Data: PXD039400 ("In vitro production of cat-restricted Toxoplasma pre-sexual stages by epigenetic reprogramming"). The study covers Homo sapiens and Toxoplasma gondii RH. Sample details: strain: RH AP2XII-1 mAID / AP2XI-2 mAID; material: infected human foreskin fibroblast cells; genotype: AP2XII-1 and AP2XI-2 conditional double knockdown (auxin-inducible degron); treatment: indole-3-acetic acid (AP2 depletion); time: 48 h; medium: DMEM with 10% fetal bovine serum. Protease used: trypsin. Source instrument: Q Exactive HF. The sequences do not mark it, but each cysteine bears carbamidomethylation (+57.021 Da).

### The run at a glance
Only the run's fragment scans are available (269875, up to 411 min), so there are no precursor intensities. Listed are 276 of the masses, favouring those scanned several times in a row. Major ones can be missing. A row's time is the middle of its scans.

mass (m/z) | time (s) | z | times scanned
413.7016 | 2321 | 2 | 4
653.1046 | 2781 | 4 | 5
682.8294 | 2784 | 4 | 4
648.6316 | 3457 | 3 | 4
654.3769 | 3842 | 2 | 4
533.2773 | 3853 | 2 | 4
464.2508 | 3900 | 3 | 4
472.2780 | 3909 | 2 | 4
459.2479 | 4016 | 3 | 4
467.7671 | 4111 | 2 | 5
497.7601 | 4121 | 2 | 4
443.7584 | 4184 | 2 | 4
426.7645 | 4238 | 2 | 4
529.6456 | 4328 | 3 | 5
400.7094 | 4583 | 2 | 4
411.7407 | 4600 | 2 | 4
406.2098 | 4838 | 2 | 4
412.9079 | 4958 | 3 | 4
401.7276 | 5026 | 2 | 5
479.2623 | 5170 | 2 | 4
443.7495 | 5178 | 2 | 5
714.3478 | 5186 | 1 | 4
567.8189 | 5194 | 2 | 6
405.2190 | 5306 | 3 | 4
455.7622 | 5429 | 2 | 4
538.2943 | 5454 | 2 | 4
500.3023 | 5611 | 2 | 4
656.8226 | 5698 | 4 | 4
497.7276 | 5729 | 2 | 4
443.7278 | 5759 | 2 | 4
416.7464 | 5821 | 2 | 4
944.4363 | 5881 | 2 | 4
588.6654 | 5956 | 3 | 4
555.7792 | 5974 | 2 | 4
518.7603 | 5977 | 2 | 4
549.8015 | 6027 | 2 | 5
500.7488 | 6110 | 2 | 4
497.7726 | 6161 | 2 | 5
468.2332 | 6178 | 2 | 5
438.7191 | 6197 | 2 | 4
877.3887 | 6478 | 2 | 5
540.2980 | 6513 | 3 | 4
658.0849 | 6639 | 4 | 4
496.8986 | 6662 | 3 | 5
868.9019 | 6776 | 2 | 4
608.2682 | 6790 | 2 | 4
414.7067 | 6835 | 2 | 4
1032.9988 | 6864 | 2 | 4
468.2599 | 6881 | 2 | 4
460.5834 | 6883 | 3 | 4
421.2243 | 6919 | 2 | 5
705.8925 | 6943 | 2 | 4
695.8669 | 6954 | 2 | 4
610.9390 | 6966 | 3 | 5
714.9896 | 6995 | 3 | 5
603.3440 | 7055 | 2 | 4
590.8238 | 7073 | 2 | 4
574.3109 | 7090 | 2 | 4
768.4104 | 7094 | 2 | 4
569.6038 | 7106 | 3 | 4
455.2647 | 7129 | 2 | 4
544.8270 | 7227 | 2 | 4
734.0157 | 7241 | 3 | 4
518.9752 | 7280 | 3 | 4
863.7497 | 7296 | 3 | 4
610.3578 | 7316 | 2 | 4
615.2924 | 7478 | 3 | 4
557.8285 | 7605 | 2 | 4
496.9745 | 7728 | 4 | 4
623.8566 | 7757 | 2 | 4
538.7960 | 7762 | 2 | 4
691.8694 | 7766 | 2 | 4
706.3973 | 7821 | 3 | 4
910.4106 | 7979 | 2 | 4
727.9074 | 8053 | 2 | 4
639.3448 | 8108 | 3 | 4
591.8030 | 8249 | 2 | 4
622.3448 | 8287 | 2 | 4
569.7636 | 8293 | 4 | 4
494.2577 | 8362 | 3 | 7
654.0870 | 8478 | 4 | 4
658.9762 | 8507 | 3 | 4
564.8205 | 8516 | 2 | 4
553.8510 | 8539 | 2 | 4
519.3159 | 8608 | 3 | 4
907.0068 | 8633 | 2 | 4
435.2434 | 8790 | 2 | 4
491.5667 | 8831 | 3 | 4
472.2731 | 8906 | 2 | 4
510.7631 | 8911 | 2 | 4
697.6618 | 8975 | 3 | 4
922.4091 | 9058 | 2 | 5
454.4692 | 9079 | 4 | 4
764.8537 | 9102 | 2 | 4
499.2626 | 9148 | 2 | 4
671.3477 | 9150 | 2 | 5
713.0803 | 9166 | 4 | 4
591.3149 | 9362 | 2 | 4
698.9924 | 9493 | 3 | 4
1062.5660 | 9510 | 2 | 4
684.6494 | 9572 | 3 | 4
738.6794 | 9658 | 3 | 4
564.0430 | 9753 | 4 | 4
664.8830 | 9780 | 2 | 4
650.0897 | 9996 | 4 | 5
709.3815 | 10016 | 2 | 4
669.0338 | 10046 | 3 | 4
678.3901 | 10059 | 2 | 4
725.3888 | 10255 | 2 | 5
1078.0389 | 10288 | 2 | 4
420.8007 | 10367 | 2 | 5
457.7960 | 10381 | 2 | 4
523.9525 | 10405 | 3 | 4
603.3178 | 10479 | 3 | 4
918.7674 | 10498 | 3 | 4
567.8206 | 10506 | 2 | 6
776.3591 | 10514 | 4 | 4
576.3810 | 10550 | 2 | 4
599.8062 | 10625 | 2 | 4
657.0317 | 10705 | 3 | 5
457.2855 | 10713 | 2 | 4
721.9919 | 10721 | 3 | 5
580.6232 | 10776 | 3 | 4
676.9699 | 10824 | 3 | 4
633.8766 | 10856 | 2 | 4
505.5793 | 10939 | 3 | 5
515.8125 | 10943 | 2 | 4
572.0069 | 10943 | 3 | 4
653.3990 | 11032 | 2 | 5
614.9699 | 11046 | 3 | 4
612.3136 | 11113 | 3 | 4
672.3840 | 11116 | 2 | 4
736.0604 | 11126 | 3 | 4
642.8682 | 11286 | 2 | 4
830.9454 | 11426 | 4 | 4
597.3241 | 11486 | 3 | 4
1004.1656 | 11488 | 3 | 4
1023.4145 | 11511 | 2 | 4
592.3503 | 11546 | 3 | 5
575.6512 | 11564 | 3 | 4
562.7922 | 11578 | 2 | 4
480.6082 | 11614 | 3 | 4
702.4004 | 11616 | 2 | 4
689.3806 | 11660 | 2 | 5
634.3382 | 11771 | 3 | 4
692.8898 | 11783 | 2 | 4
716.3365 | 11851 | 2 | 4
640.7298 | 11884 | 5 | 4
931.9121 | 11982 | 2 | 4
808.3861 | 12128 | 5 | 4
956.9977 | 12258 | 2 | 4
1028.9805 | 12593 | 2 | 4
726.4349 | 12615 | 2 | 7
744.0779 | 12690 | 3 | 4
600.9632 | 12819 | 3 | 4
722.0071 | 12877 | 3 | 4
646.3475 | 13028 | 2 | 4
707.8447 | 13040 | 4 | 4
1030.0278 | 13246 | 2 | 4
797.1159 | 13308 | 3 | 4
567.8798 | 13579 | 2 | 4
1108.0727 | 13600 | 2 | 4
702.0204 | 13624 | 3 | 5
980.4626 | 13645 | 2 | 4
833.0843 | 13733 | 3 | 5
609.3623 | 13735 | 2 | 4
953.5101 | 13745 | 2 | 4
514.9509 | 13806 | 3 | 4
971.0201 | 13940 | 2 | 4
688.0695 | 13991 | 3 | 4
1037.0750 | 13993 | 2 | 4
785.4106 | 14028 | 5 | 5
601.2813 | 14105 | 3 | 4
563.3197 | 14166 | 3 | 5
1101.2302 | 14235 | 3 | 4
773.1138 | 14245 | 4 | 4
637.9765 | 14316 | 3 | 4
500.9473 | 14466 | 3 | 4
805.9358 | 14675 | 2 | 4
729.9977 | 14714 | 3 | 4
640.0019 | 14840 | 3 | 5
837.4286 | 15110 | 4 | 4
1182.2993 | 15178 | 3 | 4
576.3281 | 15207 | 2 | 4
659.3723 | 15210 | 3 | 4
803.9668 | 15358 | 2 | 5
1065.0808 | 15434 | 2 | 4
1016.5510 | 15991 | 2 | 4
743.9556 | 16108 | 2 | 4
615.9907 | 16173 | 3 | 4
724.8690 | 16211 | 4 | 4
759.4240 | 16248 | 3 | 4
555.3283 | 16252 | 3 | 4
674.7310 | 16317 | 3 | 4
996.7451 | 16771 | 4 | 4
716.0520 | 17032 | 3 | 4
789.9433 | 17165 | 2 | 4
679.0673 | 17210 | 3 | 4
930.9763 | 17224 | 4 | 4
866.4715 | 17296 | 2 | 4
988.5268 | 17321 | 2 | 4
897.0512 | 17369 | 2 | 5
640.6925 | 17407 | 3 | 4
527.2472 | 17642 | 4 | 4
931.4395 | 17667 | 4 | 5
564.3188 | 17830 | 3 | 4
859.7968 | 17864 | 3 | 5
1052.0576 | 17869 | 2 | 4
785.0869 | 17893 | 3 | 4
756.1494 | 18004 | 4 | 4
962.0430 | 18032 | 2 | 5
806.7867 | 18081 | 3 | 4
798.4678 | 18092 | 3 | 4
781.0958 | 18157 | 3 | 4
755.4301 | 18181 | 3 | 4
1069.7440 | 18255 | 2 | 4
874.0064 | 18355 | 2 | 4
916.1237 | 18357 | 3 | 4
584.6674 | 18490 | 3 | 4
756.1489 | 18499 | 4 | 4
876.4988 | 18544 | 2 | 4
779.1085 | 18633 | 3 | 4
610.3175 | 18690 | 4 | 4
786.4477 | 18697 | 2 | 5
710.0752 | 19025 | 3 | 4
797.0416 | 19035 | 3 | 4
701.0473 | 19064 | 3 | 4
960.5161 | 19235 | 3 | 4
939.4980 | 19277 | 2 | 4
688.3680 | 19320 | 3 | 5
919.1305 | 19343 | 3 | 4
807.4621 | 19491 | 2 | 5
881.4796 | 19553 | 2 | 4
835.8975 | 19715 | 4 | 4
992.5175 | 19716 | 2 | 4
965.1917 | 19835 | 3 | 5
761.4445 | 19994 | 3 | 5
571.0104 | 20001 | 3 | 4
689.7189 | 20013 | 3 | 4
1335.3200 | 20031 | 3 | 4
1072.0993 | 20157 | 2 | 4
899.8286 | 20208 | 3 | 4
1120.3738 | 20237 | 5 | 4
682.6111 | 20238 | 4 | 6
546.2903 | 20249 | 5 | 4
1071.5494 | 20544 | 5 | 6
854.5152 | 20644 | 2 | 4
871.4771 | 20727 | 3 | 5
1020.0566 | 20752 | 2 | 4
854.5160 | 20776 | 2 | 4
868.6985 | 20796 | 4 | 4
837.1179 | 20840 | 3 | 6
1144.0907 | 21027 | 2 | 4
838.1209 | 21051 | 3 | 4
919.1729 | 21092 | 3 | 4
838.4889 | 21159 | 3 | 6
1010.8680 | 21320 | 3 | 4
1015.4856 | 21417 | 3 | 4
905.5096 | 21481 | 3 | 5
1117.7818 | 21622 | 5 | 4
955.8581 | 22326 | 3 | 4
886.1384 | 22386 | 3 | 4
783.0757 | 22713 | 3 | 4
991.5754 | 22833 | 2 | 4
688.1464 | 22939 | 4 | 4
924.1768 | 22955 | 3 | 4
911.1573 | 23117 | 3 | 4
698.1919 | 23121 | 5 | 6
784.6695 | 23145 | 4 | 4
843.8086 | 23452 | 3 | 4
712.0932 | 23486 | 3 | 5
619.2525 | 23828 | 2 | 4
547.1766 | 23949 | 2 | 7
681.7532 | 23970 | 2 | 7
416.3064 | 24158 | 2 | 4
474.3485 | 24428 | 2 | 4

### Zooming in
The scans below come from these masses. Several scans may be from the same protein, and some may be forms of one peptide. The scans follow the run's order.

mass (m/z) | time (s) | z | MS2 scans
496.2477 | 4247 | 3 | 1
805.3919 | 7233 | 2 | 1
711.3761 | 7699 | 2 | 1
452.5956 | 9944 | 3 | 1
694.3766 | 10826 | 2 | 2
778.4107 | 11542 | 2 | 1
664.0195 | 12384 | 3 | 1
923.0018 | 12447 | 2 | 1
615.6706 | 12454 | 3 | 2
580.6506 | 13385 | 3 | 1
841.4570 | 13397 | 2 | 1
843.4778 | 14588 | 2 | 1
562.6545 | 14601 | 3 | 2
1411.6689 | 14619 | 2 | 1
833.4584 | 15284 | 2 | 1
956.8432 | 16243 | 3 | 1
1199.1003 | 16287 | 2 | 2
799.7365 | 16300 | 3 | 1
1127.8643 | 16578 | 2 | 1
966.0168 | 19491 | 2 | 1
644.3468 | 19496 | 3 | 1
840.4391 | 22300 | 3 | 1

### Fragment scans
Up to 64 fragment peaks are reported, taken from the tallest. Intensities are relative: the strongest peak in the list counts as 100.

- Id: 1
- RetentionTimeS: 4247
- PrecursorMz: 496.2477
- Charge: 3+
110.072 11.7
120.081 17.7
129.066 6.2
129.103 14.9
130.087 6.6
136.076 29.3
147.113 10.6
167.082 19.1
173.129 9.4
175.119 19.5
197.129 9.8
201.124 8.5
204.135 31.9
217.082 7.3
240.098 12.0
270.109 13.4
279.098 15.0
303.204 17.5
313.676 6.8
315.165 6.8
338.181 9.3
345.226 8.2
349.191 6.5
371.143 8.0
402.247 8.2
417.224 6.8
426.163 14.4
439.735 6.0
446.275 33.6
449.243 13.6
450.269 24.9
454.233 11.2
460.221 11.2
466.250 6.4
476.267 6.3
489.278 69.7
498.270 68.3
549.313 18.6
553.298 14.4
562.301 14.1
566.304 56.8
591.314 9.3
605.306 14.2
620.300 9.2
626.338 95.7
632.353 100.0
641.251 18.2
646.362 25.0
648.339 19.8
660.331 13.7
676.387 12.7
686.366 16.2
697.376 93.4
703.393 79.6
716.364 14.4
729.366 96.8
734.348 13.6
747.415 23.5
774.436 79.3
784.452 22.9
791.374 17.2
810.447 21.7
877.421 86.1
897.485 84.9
Annotation: 175.119 y_1, 402.247 y_3, 489.278 y_4, 626.338 y_5, 313.676 y_5^2+, 697.376 y_6, 349.191 y_6^2+, 897.485 y_8, 240.098 b_2-NH3, 371.143 b_3-NH3, 315.165 internal SLN, 338.181 internal HSL, 110.072 imm. H
Plausible peptides:
  QQMAMSLAHSLNR 0.99
Another precursor seems to contribute: DTAAWTLGR [z=2] - 217.082 b_2, 345.226 y_3, 446.275 y_4, 632.353 y_5, 703.393 y_6

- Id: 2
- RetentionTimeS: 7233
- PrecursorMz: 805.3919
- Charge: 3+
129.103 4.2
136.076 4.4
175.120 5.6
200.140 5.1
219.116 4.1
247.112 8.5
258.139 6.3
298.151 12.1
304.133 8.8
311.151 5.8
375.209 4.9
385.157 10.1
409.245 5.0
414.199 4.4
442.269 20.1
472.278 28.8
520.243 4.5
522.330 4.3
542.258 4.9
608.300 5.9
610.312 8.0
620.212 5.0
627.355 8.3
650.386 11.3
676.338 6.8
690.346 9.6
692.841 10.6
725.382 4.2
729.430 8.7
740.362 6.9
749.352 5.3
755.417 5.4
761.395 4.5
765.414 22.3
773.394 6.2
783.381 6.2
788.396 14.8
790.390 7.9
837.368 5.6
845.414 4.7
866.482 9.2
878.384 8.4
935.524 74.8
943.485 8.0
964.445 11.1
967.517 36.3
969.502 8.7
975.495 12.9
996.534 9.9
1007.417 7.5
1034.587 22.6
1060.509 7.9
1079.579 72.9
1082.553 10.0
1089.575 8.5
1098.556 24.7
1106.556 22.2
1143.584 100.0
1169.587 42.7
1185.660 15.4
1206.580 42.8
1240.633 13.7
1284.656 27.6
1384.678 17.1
Annotation: -
Plausible peptides: no confident match
Several fragments fit a peptide of similar m/z: LDTGSTVGIDGALYVK [z=2] - 409.245 y_3, 522.330 y_4, 650.386 y_6, 765.414 y_7, 935.524 y_9, 1034.587 y_10

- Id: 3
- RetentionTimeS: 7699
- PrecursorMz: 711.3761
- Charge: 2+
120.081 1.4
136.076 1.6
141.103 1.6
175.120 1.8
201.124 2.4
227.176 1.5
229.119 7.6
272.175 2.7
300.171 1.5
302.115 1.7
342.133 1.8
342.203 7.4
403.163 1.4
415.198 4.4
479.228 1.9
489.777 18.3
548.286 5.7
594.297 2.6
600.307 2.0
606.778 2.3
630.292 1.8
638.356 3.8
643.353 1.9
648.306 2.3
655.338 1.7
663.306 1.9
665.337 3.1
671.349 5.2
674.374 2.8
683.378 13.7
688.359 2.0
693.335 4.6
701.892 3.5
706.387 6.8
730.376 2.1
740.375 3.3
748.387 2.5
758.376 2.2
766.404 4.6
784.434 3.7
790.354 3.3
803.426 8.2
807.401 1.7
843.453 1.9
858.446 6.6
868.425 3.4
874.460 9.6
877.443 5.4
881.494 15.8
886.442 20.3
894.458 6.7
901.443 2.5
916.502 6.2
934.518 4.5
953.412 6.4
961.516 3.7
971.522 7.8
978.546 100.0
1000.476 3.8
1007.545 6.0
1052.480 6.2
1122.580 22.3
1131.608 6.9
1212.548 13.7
Annotation: 638.356 y_5, 766.404 y_6, 894.458 y_7, 1007.545 y_8, 1122.580 y_9, 300.171 b_2, 415.198 b_3, 748.387 y_6-H2O, 877.443 y_7-NH3, 272.175 a_2, 136.076 imm. Y
Plausible peptides:
  LWDLQQYQVTK 0.90

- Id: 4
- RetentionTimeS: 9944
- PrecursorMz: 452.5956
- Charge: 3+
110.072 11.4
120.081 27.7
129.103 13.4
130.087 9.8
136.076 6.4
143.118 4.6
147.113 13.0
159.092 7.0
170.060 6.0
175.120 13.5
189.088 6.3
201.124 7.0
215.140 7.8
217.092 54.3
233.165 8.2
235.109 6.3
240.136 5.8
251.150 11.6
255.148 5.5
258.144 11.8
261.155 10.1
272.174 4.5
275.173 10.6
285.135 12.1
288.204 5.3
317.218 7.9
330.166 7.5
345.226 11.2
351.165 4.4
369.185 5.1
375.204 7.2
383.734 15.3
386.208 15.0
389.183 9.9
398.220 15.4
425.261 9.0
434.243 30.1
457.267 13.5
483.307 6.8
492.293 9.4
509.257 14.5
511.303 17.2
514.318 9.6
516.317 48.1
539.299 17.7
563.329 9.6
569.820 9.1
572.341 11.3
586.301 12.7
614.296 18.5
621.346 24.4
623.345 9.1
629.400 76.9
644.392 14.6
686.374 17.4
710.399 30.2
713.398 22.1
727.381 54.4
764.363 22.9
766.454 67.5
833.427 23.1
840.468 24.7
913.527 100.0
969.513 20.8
Annotation: 147.113 y_1, 275.173 y_2, 516.317 y_4, 629.400 y_5, 766.454 y_6, 383.734 y_6^2+, 913.527 y_7, 457.267 y_7^2+, 201.124 b_2, 330.166 b_3, 727.381 b_6, 840.468 b_7, 129.103 y_1-H2O, 130.087 y_1-NH3, 258.144 y_2-NH3, 386.208 y_3-NH3, 569.820 y_9-NH3^2+, 251.150 internal HL, 285.135 internal FH, 398.220 internal IFH, 492.293 internal HLLQ, 511.303 internal IFHL, 110.072 imm. H, 120.081 imm. F
Plausible peptides:
  LSEIFHLLQQK 0.99

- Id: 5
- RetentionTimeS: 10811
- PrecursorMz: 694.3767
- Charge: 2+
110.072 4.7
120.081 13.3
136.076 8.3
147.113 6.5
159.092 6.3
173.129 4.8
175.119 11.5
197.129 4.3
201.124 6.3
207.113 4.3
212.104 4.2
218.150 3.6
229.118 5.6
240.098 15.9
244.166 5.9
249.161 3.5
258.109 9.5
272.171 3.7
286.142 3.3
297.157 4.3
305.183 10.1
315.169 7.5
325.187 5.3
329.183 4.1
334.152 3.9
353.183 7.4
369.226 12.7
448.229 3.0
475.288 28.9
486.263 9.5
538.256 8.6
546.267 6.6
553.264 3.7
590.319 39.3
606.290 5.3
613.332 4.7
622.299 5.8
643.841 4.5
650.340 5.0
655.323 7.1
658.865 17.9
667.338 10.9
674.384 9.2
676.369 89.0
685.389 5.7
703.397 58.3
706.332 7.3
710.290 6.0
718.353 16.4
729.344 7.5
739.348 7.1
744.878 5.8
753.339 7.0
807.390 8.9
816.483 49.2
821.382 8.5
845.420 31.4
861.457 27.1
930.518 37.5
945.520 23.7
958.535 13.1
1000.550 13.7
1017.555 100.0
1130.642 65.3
Annotation: 147.113 y_1, 218.150 y_2, 305.183 y_3, 475.288 y_5, 590.319 y_6, 703.397 y_7, 816.483 y_8, 930.518 y_9, 1017.555 y_10, 1130.642 y_11, 258.109 b_2, 201.124 y_2-NH3, 685.389 y_7-H2O, 240.098 b_2-H2O, 353.183 b_3-H2O, 667.338 b_6-H2O, 229.118 internal LD, 286.142 internal LDG, 297.157 internal LSN-H2O, 315.169 internal LSN, 329.183 internal QLS
Plausible peptides:
  EQLSNLLDGLSAK 0.99

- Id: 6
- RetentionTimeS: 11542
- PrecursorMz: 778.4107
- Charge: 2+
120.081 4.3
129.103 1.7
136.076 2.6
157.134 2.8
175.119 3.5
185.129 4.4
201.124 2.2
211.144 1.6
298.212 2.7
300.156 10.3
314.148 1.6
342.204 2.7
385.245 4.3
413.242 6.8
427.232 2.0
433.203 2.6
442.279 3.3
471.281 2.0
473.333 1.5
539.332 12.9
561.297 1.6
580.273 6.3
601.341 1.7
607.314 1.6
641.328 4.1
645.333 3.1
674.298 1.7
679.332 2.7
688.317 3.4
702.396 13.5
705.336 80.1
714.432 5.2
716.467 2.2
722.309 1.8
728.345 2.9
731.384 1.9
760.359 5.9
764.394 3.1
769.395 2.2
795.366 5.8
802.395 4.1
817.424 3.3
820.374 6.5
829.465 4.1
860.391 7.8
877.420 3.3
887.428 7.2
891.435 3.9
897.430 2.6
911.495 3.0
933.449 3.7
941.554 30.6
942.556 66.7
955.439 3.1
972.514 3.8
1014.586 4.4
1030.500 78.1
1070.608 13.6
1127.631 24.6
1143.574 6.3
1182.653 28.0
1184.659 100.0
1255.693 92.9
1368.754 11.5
Annotation: 175.119 y_1, 705.336 y_7, 933.449 y_9, 1030.500 y_10, 185.129 b_2, 300.156 b_3, 413.242 b_4, 688.317 y_7-NH3, 157.134 a_2, 385.245 a_4, 342.204 internal LDI
Plausible peptides:
  ALDILPLDPGMSASR 0.99

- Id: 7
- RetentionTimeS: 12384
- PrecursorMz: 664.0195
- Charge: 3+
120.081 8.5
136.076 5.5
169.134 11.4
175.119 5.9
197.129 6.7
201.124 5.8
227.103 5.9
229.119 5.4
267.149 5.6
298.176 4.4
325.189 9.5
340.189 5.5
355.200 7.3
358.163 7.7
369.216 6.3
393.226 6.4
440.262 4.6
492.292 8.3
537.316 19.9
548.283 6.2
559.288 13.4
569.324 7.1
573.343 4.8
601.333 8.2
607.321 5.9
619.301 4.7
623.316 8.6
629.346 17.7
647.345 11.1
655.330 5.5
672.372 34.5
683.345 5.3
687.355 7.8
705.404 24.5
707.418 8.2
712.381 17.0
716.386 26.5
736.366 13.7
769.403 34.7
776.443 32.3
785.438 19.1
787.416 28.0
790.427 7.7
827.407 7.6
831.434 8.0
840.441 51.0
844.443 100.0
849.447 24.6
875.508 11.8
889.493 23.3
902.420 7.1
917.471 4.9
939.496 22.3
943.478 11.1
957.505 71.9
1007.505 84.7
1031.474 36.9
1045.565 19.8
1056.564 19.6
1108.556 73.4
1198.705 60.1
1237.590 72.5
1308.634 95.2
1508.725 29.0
Annotation: 175.119 y_1, 393.226 y_3, 492.292 y_4, 629.346 y_5, 716.386 y_6, 787.416 y_7, 844.443 y_8, 1007.505 y_9, 1108.556 y_10, 1237.590 y_11, 619.301 y_11^2+, 1308.634 y_12, 197.129 b_2, 298.176 b_3, 369.216 b_4, 569.324 b_6, 769.403 y_7-H2O, 827.407 y_8-NH3, 169.134 a_2, 201.124 internal VT, 120.081 imm. F, 136.076 imm. Y
Plausible peptides:
  PVTALSLAETYGASHVAFR 0.99

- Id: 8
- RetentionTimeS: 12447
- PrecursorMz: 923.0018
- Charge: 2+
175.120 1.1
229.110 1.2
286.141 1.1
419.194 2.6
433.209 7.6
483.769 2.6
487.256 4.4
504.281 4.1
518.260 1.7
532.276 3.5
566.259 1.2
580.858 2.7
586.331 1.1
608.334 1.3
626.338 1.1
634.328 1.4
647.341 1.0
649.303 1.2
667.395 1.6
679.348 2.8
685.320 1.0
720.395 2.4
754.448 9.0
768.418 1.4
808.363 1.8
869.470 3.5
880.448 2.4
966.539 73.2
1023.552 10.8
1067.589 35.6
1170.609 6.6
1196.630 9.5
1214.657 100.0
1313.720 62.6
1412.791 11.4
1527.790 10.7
Annotation: 175.120 y_1, 667.395 y_5, 966.539 y_8, 483.769 y_8^2+, 1067.589 y_9, 1214.657 y_10, 1313.720 y_11, 1412.791 y_12, 433.209 b_4, 532.276 b_5, 1196.630 y_10-H2O, 504.281 a_5, 286.141 internal GID, 566.259 internal PTTHE
Plausible peptides:
  FGIDVVFTPTTHEIIR 0.99

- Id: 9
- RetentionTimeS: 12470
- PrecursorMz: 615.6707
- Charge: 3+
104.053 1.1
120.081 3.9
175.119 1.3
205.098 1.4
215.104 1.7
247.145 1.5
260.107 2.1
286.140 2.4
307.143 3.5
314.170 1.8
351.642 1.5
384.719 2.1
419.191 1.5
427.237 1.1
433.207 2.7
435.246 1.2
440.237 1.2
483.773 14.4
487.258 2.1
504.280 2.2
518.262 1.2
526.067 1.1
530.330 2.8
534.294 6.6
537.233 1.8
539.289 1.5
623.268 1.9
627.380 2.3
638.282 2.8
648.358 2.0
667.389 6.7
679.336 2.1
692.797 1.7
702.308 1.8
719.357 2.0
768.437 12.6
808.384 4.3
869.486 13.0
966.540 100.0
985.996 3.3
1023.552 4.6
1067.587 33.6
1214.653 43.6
Same neutral mass as scan 8, in a different charge state and at about the same time. Recurring here: that scan's b_4, y_1, y_5, y_8, y_8^2+, y_9 and y_10.
Annotation: 175.119 y_1, 530.330 y_4, 667.389 y_5, 768.437 y_6, 384.719 y_6^2+, 869.486 y_7, 435.246 y_7^2+, 966.540 y_8, 483.773 y_8^2+, 1067.587 y_9, 534.294 y_9^2+, 1214.653 y_10, 205.098 b_2, 433.207 b_4, 648.358 y_11-H2O^2+, 215.104 internal DV, 247.145 internal VF, 286.140 internal GID, 314.170 internal DVV, 120.081 imm. F
Plausible peptides:
  FGIDVVFTPTTHEIIR 0.99

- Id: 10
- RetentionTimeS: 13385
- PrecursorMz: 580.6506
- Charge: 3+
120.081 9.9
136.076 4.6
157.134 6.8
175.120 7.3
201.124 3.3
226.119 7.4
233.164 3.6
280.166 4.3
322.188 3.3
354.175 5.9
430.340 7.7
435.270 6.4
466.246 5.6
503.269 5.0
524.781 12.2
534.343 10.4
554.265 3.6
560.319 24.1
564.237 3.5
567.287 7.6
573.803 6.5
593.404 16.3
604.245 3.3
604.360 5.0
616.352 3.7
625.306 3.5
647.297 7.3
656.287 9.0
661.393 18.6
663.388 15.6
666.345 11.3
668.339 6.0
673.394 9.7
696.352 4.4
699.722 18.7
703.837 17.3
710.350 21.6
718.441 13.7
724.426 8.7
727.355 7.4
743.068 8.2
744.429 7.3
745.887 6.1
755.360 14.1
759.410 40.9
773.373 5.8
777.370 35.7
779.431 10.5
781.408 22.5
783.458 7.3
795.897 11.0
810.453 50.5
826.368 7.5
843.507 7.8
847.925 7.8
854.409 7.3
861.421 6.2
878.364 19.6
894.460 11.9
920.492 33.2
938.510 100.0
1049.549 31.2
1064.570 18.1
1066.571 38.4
Annotation: 175.120 y_1, 560.319 y_6, 673.394 y_7, 744.429 y_8, 843.507 y_9, 656.287 b_7
Plausible peptides:
  AAPSAEEAAVVALGTLGGR 0.90

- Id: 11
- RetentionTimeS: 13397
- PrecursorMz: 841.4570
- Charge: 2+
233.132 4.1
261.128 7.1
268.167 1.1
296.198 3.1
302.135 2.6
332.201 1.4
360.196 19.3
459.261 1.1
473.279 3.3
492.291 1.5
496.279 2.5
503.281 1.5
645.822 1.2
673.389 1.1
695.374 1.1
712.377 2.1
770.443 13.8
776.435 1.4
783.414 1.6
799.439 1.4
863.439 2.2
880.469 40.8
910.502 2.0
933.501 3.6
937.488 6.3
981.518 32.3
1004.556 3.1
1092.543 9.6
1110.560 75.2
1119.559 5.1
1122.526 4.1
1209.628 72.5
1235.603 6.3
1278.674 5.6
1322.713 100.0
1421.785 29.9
Annotation: 492.291 y_4, 712.377 y_6, 783.414 y_7, 880.469 y_8, 981.518 y_9, 1110.560 y_10, 1209.628 y_11, 1322.713 y_12, 1421.785 y_13, 261.128 b_2, 360.196 b_3, 473.279 b_4, 863.439 y_8-NH3, 1092.543 y_10-H2O, 296.198 b_3-CH4SO, 233.132 a_2, 332.201 a_3
Plausible peptides:
  M[Oxidation]LVLVETPAGYGLFR 0.99

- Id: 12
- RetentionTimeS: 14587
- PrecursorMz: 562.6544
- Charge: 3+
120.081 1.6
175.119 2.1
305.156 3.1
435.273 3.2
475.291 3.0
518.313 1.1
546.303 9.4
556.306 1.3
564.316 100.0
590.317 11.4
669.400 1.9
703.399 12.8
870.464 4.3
Compared with scan 5, the neutral mass is about 298.20 Da heavier. The peaks in common include that scan's y_5, y_6 and y_7. Shifted by that mass: scan 5's b_2 to 556.306 (b_5 here).
Annotation: 475.291 y_5, 590.317 y_6, 703.399 y_7, 556.306 b_5, 669.400 b_6, 870.464 b_8
Plausible peptides:
  GIKEQLSNLLDGLSAK 0.90

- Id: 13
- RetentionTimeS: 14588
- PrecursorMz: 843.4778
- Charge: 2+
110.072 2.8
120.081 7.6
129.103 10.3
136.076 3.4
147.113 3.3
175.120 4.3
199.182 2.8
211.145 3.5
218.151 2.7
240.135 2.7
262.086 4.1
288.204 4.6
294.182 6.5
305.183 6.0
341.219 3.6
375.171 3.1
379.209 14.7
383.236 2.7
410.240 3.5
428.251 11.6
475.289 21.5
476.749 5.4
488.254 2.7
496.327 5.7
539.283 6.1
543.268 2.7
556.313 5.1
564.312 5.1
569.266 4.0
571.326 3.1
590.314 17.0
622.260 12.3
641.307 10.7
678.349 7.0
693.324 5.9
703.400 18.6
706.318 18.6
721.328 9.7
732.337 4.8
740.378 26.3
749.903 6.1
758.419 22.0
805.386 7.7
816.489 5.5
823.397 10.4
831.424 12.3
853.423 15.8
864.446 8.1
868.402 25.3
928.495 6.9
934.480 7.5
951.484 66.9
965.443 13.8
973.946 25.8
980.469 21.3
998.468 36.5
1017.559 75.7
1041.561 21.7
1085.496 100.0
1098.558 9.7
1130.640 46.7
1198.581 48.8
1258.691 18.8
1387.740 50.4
Same neutral mass as scan 12, in a different charge state and at about the same time. Recurring here: that scan's b_5, y_5, y_6 and y_7.
Annotation: 147.113 y_1, 218.151 y_2, 305.183 y_3, 475.289 y_5, 590.314 y_6, 703.400 y_7, 816.489 y_8, 1017.559 y_10, 1130.640 y_11, 1258.691 y_12, 1387.740 y_13, 758.419 y_14^2+, 428.251 b_4, 556.313 b_5, 129.103 y_1-H2O, 749.903 y_14-NH3^2+, 410.240 b_4-H2O, 539.283 b_5-NH3
Plausible peptides:
  GIKEQLSNLLDGLSAK 0.99
Another precursor seems to contribute: LLNM[Oxidation]LSEEVFDFGR [z=2] - 175.120 y_1, 341.219 b_3, 379.209 y_3, 488.254 b_4, 641.307 y_5, 740.378 y_6, 1085.496 y_9, 1198.581 y_10

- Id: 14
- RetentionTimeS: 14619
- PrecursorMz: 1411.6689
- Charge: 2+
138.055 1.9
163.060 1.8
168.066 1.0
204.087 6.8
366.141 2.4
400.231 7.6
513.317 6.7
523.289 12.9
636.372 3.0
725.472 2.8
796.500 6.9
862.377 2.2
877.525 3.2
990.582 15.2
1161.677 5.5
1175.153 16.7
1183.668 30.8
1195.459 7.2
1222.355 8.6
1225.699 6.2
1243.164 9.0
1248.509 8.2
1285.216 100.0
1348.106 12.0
Annotation: -
Plausible peptides: unidentified

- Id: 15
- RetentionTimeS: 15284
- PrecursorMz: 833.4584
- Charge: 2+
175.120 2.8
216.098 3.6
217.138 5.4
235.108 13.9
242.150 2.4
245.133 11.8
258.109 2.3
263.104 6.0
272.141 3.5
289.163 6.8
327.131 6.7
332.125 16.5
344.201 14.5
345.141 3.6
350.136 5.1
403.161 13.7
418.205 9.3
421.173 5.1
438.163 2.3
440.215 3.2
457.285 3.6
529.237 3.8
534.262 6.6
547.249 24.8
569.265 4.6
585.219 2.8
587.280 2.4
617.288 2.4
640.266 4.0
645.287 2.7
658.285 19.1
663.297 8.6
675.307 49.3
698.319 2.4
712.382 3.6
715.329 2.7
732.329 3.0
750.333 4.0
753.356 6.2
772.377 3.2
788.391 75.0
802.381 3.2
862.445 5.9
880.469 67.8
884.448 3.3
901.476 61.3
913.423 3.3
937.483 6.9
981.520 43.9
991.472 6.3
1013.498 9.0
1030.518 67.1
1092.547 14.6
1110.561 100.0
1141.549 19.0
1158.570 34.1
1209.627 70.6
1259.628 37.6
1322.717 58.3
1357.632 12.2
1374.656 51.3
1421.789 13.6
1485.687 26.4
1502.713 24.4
Relative to scan 11, the neutral mass is about 16.00 Da lighter. Shared peaks include that scan's y_6, y_8, y_9, y_10, y_11, y_12 and y_13. Moved by the same mass: scan 11's b_2 to 245.133, b_3 to 344.201, b_4 to 457.285.
Annotation: 175.120 y_1, 712.382 y_6, 880.469 y_8, 981.520 y_9, 1110.561 y_10, 1209.627 y_11, 1322.717 y_12, 1421.789 y_13, 245.133 b_2, 344.201 b_3, 457.285 b_4, 1092.547 y_10-H2O, 217.138 a_2
Plausible peptides:
  MLVLVETPAGYGLFR 0.99

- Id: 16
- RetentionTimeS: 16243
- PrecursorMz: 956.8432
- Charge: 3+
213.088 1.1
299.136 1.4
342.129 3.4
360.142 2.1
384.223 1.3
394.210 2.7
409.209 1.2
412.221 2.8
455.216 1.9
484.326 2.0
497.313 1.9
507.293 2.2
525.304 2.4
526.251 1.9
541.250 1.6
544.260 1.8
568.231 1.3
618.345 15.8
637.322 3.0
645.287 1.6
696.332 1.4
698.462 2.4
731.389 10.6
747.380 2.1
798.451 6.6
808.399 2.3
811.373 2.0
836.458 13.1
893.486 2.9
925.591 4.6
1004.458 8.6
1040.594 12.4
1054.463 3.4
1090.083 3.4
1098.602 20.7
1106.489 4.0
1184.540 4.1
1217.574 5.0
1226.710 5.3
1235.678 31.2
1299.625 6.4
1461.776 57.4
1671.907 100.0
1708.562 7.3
Annotation: 798.451 y_6, 1235.678 y_10, 618.345 y_10^2+, 1461.776 y_12, 731.389 y_12^2+, 1671.907 y_14, 836.458 y_14^2+, 1098.602 y_19^2+, 360.142 b_3, 544.260 b_5, 1090.083 y_19-NH3^2+, 213.088 b_2-H2O, 342.129 b_3-H2O, 455.216 b_4-H2O, 526.251 b_5-H2O, 299.136 internal PNS, 412.221 internal PNSL, 525.304 internal PNSLL
Plausible peptides:
  ETELAEPNSLLPLPEPPKDSFLLYR 0.90

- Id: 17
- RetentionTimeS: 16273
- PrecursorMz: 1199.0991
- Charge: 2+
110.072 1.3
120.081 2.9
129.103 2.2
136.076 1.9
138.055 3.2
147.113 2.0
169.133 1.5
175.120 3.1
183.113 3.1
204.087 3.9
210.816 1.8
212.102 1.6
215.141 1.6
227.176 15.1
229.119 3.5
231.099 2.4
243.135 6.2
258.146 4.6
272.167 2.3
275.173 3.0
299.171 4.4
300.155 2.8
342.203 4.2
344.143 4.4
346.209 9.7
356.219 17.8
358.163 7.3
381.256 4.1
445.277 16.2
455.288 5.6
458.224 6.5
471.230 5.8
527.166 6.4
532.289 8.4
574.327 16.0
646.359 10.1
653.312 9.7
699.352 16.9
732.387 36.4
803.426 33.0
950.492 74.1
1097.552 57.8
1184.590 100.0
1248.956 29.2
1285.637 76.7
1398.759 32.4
Annotation: 147.113 y_1, 275.173 y_2, 346.209 y_3, 445.277 y_4, 574.327 y_5, 732.387 y_7, 803.426 y_8, 950.492 y_9, 1097.552 y_10, 1184.590 y_11, 1285.637 y_12, 227.176 b_2, 356.219 b_3, 455.288 b_4, 699.352 b_6, 129.103 y_1-H2O, 258.146 y_2-NH3, 215.141 internal LT, 229.119 internal EV, 243.135 internal LE, 299.171 internal VAQ, 300.155 internal AEV, 342.203 internal LEV, 344.143 internal VED, 358.163 internal EVE, 120.081 imm. F
Plausible peptides:
  LLEVEDANDLTSFFASAEVAQK 0.99

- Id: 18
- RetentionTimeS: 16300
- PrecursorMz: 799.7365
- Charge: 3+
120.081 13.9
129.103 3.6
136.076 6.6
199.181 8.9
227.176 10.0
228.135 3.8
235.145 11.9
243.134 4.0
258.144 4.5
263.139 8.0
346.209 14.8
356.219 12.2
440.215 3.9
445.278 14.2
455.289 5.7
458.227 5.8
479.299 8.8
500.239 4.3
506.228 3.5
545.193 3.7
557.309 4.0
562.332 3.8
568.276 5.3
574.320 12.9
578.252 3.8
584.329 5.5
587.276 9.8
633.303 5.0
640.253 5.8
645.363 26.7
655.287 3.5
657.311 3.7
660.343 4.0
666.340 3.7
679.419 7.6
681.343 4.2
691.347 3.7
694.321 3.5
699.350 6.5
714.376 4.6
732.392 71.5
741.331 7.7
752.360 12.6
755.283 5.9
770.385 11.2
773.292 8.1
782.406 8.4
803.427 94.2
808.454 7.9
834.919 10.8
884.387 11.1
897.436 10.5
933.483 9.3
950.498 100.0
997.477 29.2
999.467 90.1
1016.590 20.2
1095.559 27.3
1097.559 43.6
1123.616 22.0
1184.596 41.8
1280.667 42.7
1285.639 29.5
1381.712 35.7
The same neutral mass as scan 17, at another charge and at about the same time. The peaks in common include scan 17's y_4, y_5, y_7, y_8, y_9, y_10, y_11 and y_12.
Annotation: 346.209 y_3, 445.278 y_4, 574.320 y_5, 645.363 y_6, 732.392 y_7, 803.427 y_8, 950.498 y_9, 1097.559 y_10, 1184.596 y_11, 1285.639 y_12, 227.176 b_2, 356.219 b_3, 455.289 b_4, 584.329 b_5, 699.350 b_6, 999.467 b_9, 129.103 y_1-H2O, 258.144 y_2-NH3, 714.376 y_7-H2O, 1381.712 y_13-NH3, 681.343 b_6-H2O, 199.181 a_2, 243.134 internal LE, 120.081 imm. F
Plausible peptides:
  LLEVEDANDLTSFFASAEVAQK 0.99

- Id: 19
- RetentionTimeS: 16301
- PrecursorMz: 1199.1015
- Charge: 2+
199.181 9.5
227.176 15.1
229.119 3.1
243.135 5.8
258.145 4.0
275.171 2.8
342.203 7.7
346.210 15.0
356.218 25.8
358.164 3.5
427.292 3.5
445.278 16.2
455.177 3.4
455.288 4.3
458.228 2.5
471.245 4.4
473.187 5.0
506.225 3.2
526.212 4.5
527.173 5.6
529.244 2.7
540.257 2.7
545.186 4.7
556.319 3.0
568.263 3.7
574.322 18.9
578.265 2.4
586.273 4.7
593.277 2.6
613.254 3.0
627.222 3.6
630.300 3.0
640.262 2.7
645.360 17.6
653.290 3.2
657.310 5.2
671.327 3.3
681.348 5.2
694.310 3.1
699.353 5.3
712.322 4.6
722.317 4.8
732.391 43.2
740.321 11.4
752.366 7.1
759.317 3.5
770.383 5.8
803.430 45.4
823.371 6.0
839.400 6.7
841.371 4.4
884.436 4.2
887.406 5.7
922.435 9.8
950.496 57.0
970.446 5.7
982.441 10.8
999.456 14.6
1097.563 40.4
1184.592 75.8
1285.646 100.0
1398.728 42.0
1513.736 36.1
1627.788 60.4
Same neutral mass as scan 18, in a different charge state and at about the same time. Shared peaks include that scan's y_5, y_6, y_7, y_8, y_9, y_10, y_11 and y_12.
Annotation: 275.171 y_2, 346.210 y_3, 445.278 y_4, 574.322 y_5, 645.360 y_6, 732.391 y_7, 803.430 y_8, 950.496 y_9, 1097.563 y_10, 1184.592 y_11, 1285.646 y_12, 1398.728 y_13, 1513.736 y_14, 1627.788 y_15, 227.176 b_2, 356.218 b_3, 455.288 b_4, 699.353 b_6, 770.383 b_7, 884.436 b_8, 999.456 b_9, 258.145 y_2-NH3, 681.348 b_6-H2O, 982.441 b_9-NH3, 199.181 a_2, 427.292 a_4, 229.119 internal EV, 243.135 internal LE, 342.203 internal LEV, 358.164 internal EVE, 471.245 internal LEVE, 473.187 internal EVED
Plausible peptides:
  LLEVEDANDLTSFFASAEVAQK 0.99

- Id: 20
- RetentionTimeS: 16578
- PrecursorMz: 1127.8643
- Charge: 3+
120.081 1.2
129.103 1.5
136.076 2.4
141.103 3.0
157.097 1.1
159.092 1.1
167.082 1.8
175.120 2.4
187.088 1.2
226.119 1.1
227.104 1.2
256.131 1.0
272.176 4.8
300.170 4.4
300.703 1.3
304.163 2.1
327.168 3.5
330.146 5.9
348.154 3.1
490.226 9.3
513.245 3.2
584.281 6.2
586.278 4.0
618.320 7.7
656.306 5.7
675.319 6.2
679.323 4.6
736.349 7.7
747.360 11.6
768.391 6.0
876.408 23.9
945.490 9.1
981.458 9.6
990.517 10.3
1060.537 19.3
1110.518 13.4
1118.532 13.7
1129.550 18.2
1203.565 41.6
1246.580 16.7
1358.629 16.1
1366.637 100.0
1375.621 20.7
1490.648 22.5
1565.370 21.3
Annotation: 175.120 y_1, 304.163 y_2, 490.226 y_4, 618.320 y_5, 747.360 y_6, 876.408 y_7, 1060.537 y_9, 1246.580 y_11, 1375.621 y_12, 1490.648 y_13, 1110.518 y_20^2+, 1203.565 y_21^2+, 1366.637 y_25^2+, 300.170 b_2, 586.278 y_10-H2O^2+, 1358.629 y_12-NH3, 679.323 y_12-H2O^2+, 272.176 a_2, 256.131 internal PSA, 327.168 internal PSAA, 330.146 internal PSY-H2O, 348.154 internal PSY, 513.245 internal PSAAW, 584.281 internal PSAAWA, 136.076 imm. Y, 159.092 imm. W
Plausible peptides:
  LWPSYPSAAWASTLLDEDEGEALEEKGEER with an M+3 precursor 0.90

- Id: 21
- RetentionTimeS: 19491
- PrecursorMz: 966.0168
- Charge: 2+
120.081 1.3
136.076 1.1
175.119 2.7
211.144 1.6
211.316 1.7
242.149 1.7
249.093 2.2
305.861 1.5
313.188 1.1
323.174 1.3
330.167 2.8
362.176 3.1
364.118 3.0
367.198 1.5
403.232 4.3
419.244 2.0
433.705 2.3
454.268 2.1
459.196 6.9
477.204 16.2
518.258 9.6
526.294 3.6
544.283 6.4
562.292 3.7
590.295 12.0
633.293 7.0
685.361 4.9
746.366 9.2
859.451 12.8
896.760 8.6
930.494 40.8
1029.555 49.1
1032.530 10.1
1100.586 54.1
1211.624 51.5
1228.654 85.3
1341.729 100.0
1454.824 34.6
Annotation: 175.119 y_1, 403.232 y_3, 518.258 y_4, 633.293 y_5, 746.366 y_6, 859.451 y_7, 930.494 y_8, 1029.555 y_9, 1100.586 y_10, 1228.654 y_11, 1341.729 y_12, 1454.824 y_13, 330.167 b_3, 477.204 b_4, 590.295 b_5, 1211.624 y_11-NH3, 459.196 b_4-H2O, 685.361 b_6-H2O, 562.292 a_5, 242.149 internal IQ, 249.093 internal TM[Oxidation], 313.188 internal IQA, 362.176 internal TM[Oxidation]I, 364.118 internal DTM[Oxidation]
Plausible peptides:
  LDTM[Oxidation]IIQAVALIDDLDR 0.99

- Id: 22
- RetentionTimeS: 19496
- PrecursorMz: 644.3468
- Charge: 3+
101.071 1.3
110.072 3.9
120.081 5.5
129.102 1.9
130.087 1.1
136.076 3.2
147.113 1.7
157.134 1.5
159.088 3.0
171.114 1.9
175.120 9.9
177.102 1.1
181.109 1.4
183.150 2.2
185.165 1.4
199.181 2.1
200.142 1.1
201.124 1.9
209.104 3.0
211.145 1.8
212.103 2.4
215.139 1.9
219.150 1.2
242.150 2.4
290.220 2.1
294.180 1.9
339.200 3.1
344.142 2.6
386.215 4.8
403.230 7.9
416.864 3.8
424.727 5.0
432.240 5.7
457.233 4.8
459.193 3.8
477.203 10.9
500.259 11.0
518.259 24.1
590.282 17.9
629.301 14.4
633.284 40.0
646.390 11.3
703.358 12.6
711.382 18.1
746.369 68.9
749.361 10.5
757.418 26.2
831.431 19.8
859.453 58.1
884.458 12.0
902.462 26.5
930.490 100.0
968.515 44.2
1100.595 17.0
Same neutral mass as scan 21, in a different charge state and at about the same time. Recurring here: that scan's y_1, y_3, y_4, y_5, y_6, y_7, y_8 and y_10.
Annotation: 175.120 y_1, 403.230 y_3, 518.259 y_4, 633.284 y_5, 746.369 y_6, 859.453 y_7, 930.490 y_8, 1100.595 y_10, 477.203 b_4, 590.282 b_5, 831.431 b_7, 902.462 b_8, 457.233 y_8-NH3^2+, 459.193 b_4-H2O, 884.458 b_8-H2O, 201.124 a_2, 171.114 internal AV, 242.150 internal IQ, 101.071 imm. Q
Plausible peptides:
  LDTM[Oxidation]IIQAVALIDDLDR 0.99

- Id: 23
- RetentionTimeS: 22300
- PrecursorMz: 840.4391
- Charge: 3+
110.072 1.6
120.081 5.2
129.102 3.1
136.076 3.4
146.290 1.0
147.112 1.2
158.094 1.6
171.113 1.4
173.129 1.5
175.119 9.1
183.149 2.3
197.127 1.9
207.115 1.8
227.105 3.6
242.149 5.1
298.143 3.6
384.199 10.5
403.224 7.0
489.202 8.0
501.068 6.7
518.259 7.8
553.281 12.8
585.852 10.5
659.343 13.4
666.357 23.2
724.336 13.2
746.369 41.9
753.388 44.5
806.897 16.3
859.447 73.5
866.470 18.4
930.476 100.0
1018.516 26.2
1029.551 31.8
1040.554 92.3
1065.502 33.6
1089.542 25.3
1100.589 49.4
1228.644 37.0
Compared with scan 21, the neutral mass is about 588.28 Da heavier. The peaks in common include that scan's y_3, y_4, y_6, y_7, y_8, y_9, y_10 and y_11. Shifted by that mass: scan 21's b_4 to 1065.502 (b_9 here).
Annotation: 175.119 y_1, 403.224 y_3, 518.259 y_4, 746.369 y_6, 859.447 y_7, 930.476 y_8, 1029.551 y_9, 1100.589 y_10, 1228.644 y_11, 1065.502 b_9, 158.094 y_1-NH3, 207.115 a_2, 171.113 internal AV, 242.149 internal IQ, 120.081 imm. F
Plausible peptides:
  FSPEKLDTM[Oxidation]IIQAVALIDDLDR 0.90

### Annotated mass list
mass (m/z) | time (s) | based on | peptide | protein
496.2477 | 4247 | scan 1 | QQMAMSLAHSLNR | Nucleolar protein NOP5, putative (B9QF67)
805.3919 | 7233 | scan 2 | unlabelled | -
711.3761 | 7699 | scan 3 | LWDLQQYQVTK | Transcription initiation factor TFIID subunit 5, putative (B9QI17)
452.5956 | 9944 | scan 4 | LSEIFHLLQQK | Transcription initiation factor TFIID subunit 5, putative (B9QI17)
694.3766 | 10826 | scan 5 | EQLSNLLDGLSAK | Nucleolar protein NOP5, putative (B9QF67)
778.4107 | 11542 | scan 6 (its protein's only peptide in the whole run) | ALDILPLDPGMSASR | Aquaporin (A0A0F7V8N3) (rests on one peptide)
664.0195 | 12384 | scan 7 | PVTALSLAETYGASHVAFR | Transcription initiation factor TFIID subunit 5, putative (B9QI17)
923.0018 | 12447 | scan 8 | FGIDVVFTPTTHEIIR | Nucleolar protein NOP5, putative (B9QF67)
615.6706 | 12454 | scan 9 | FGIDVVFTPTTHEIIR | Nucleolar protein NOP5, putative (B9QF67)
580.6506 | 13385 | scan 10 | AAPSAEEAAVVALGTLGGR | Transcription initiation factor TFIID subunit 5, putative (B9QI17)
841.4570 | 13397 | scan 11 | M[Oxidation]LVLVETPAGYGLFR | Nucleolar protein NOP5, putative (B9QF67)
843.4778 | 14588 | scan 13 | GIKEQLSNLLDGLSAK | Nucleolar protein NOP5, putative (B9QF67)
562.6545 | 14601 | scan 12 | GIKEQLSNLLDGLSAK | Nucleolar protein NOP5, putative (B9QF67)
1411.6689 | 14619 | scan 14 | unlabelled | -
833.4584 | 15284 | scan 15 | MLVLVETPAGYGLFR | Nucleolar protein NOP5, putative (B9QF67)
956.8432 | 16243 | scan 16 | ETELAEPNSLLPLPEPPKDSFLLYR | Transcription initiation factor TFIID subunit 5, putative (B9QI17)
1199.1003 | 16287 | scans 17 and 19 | LLEVEDANDLTSFFASAEVAQK | Nucleolar protein NOP5, putative (B9QF67)
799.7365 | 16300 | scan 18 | LLEVEDANDLTSFFASAEVAQK | Nucleolar protein NOP5, putative (B9QF67)
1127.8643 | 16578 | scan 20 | LWPSYPSAAWASTLLDEDEGEALEEKGEER with an M+3 precursor | Transcription initiation factor TFIID subunit 5, putative (B9QI17)
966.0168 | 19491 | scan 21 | LDTM[Oxidation]IIQAVALIDDLDR | Nucleolar protein NOP5, putative (B9QF67)
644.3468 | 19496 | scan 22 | LDTM[Oxidation]IIQAVALIDDLDR | Nucleolar protein NOP5, putative (B9QF67)
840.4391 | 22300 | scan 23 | FSPEKLDTM[Oxidation]IIQAVALIDDLDR | Nucleolar protein NOP5, putative (B9QF67)

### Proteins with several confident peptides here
- Scans 1, 5, 8, 9, 11, 12, 13, 15, 17, 18, 19, 21, 22 and 23: 8 peptides of Nucleolar protein NOP5, putative (BN1205_043760, B9QF67, Toxoplasma gondii). These scans cover residues 1-15, 21-42, 106-137, 140-152 and 157-178 of its 490 residues.
- Scans 3, 4, 7, 10, 16 and 20: 6 peptides of Transcription initiation factor TFIID subunit 5, putative (BN1205_009680, B9QI17, Toxoplasma gondii). These scans cover residues 104-114, 161-179, 469-493, 551-561, 683-712 and 1052-1070 of its 1095 residues.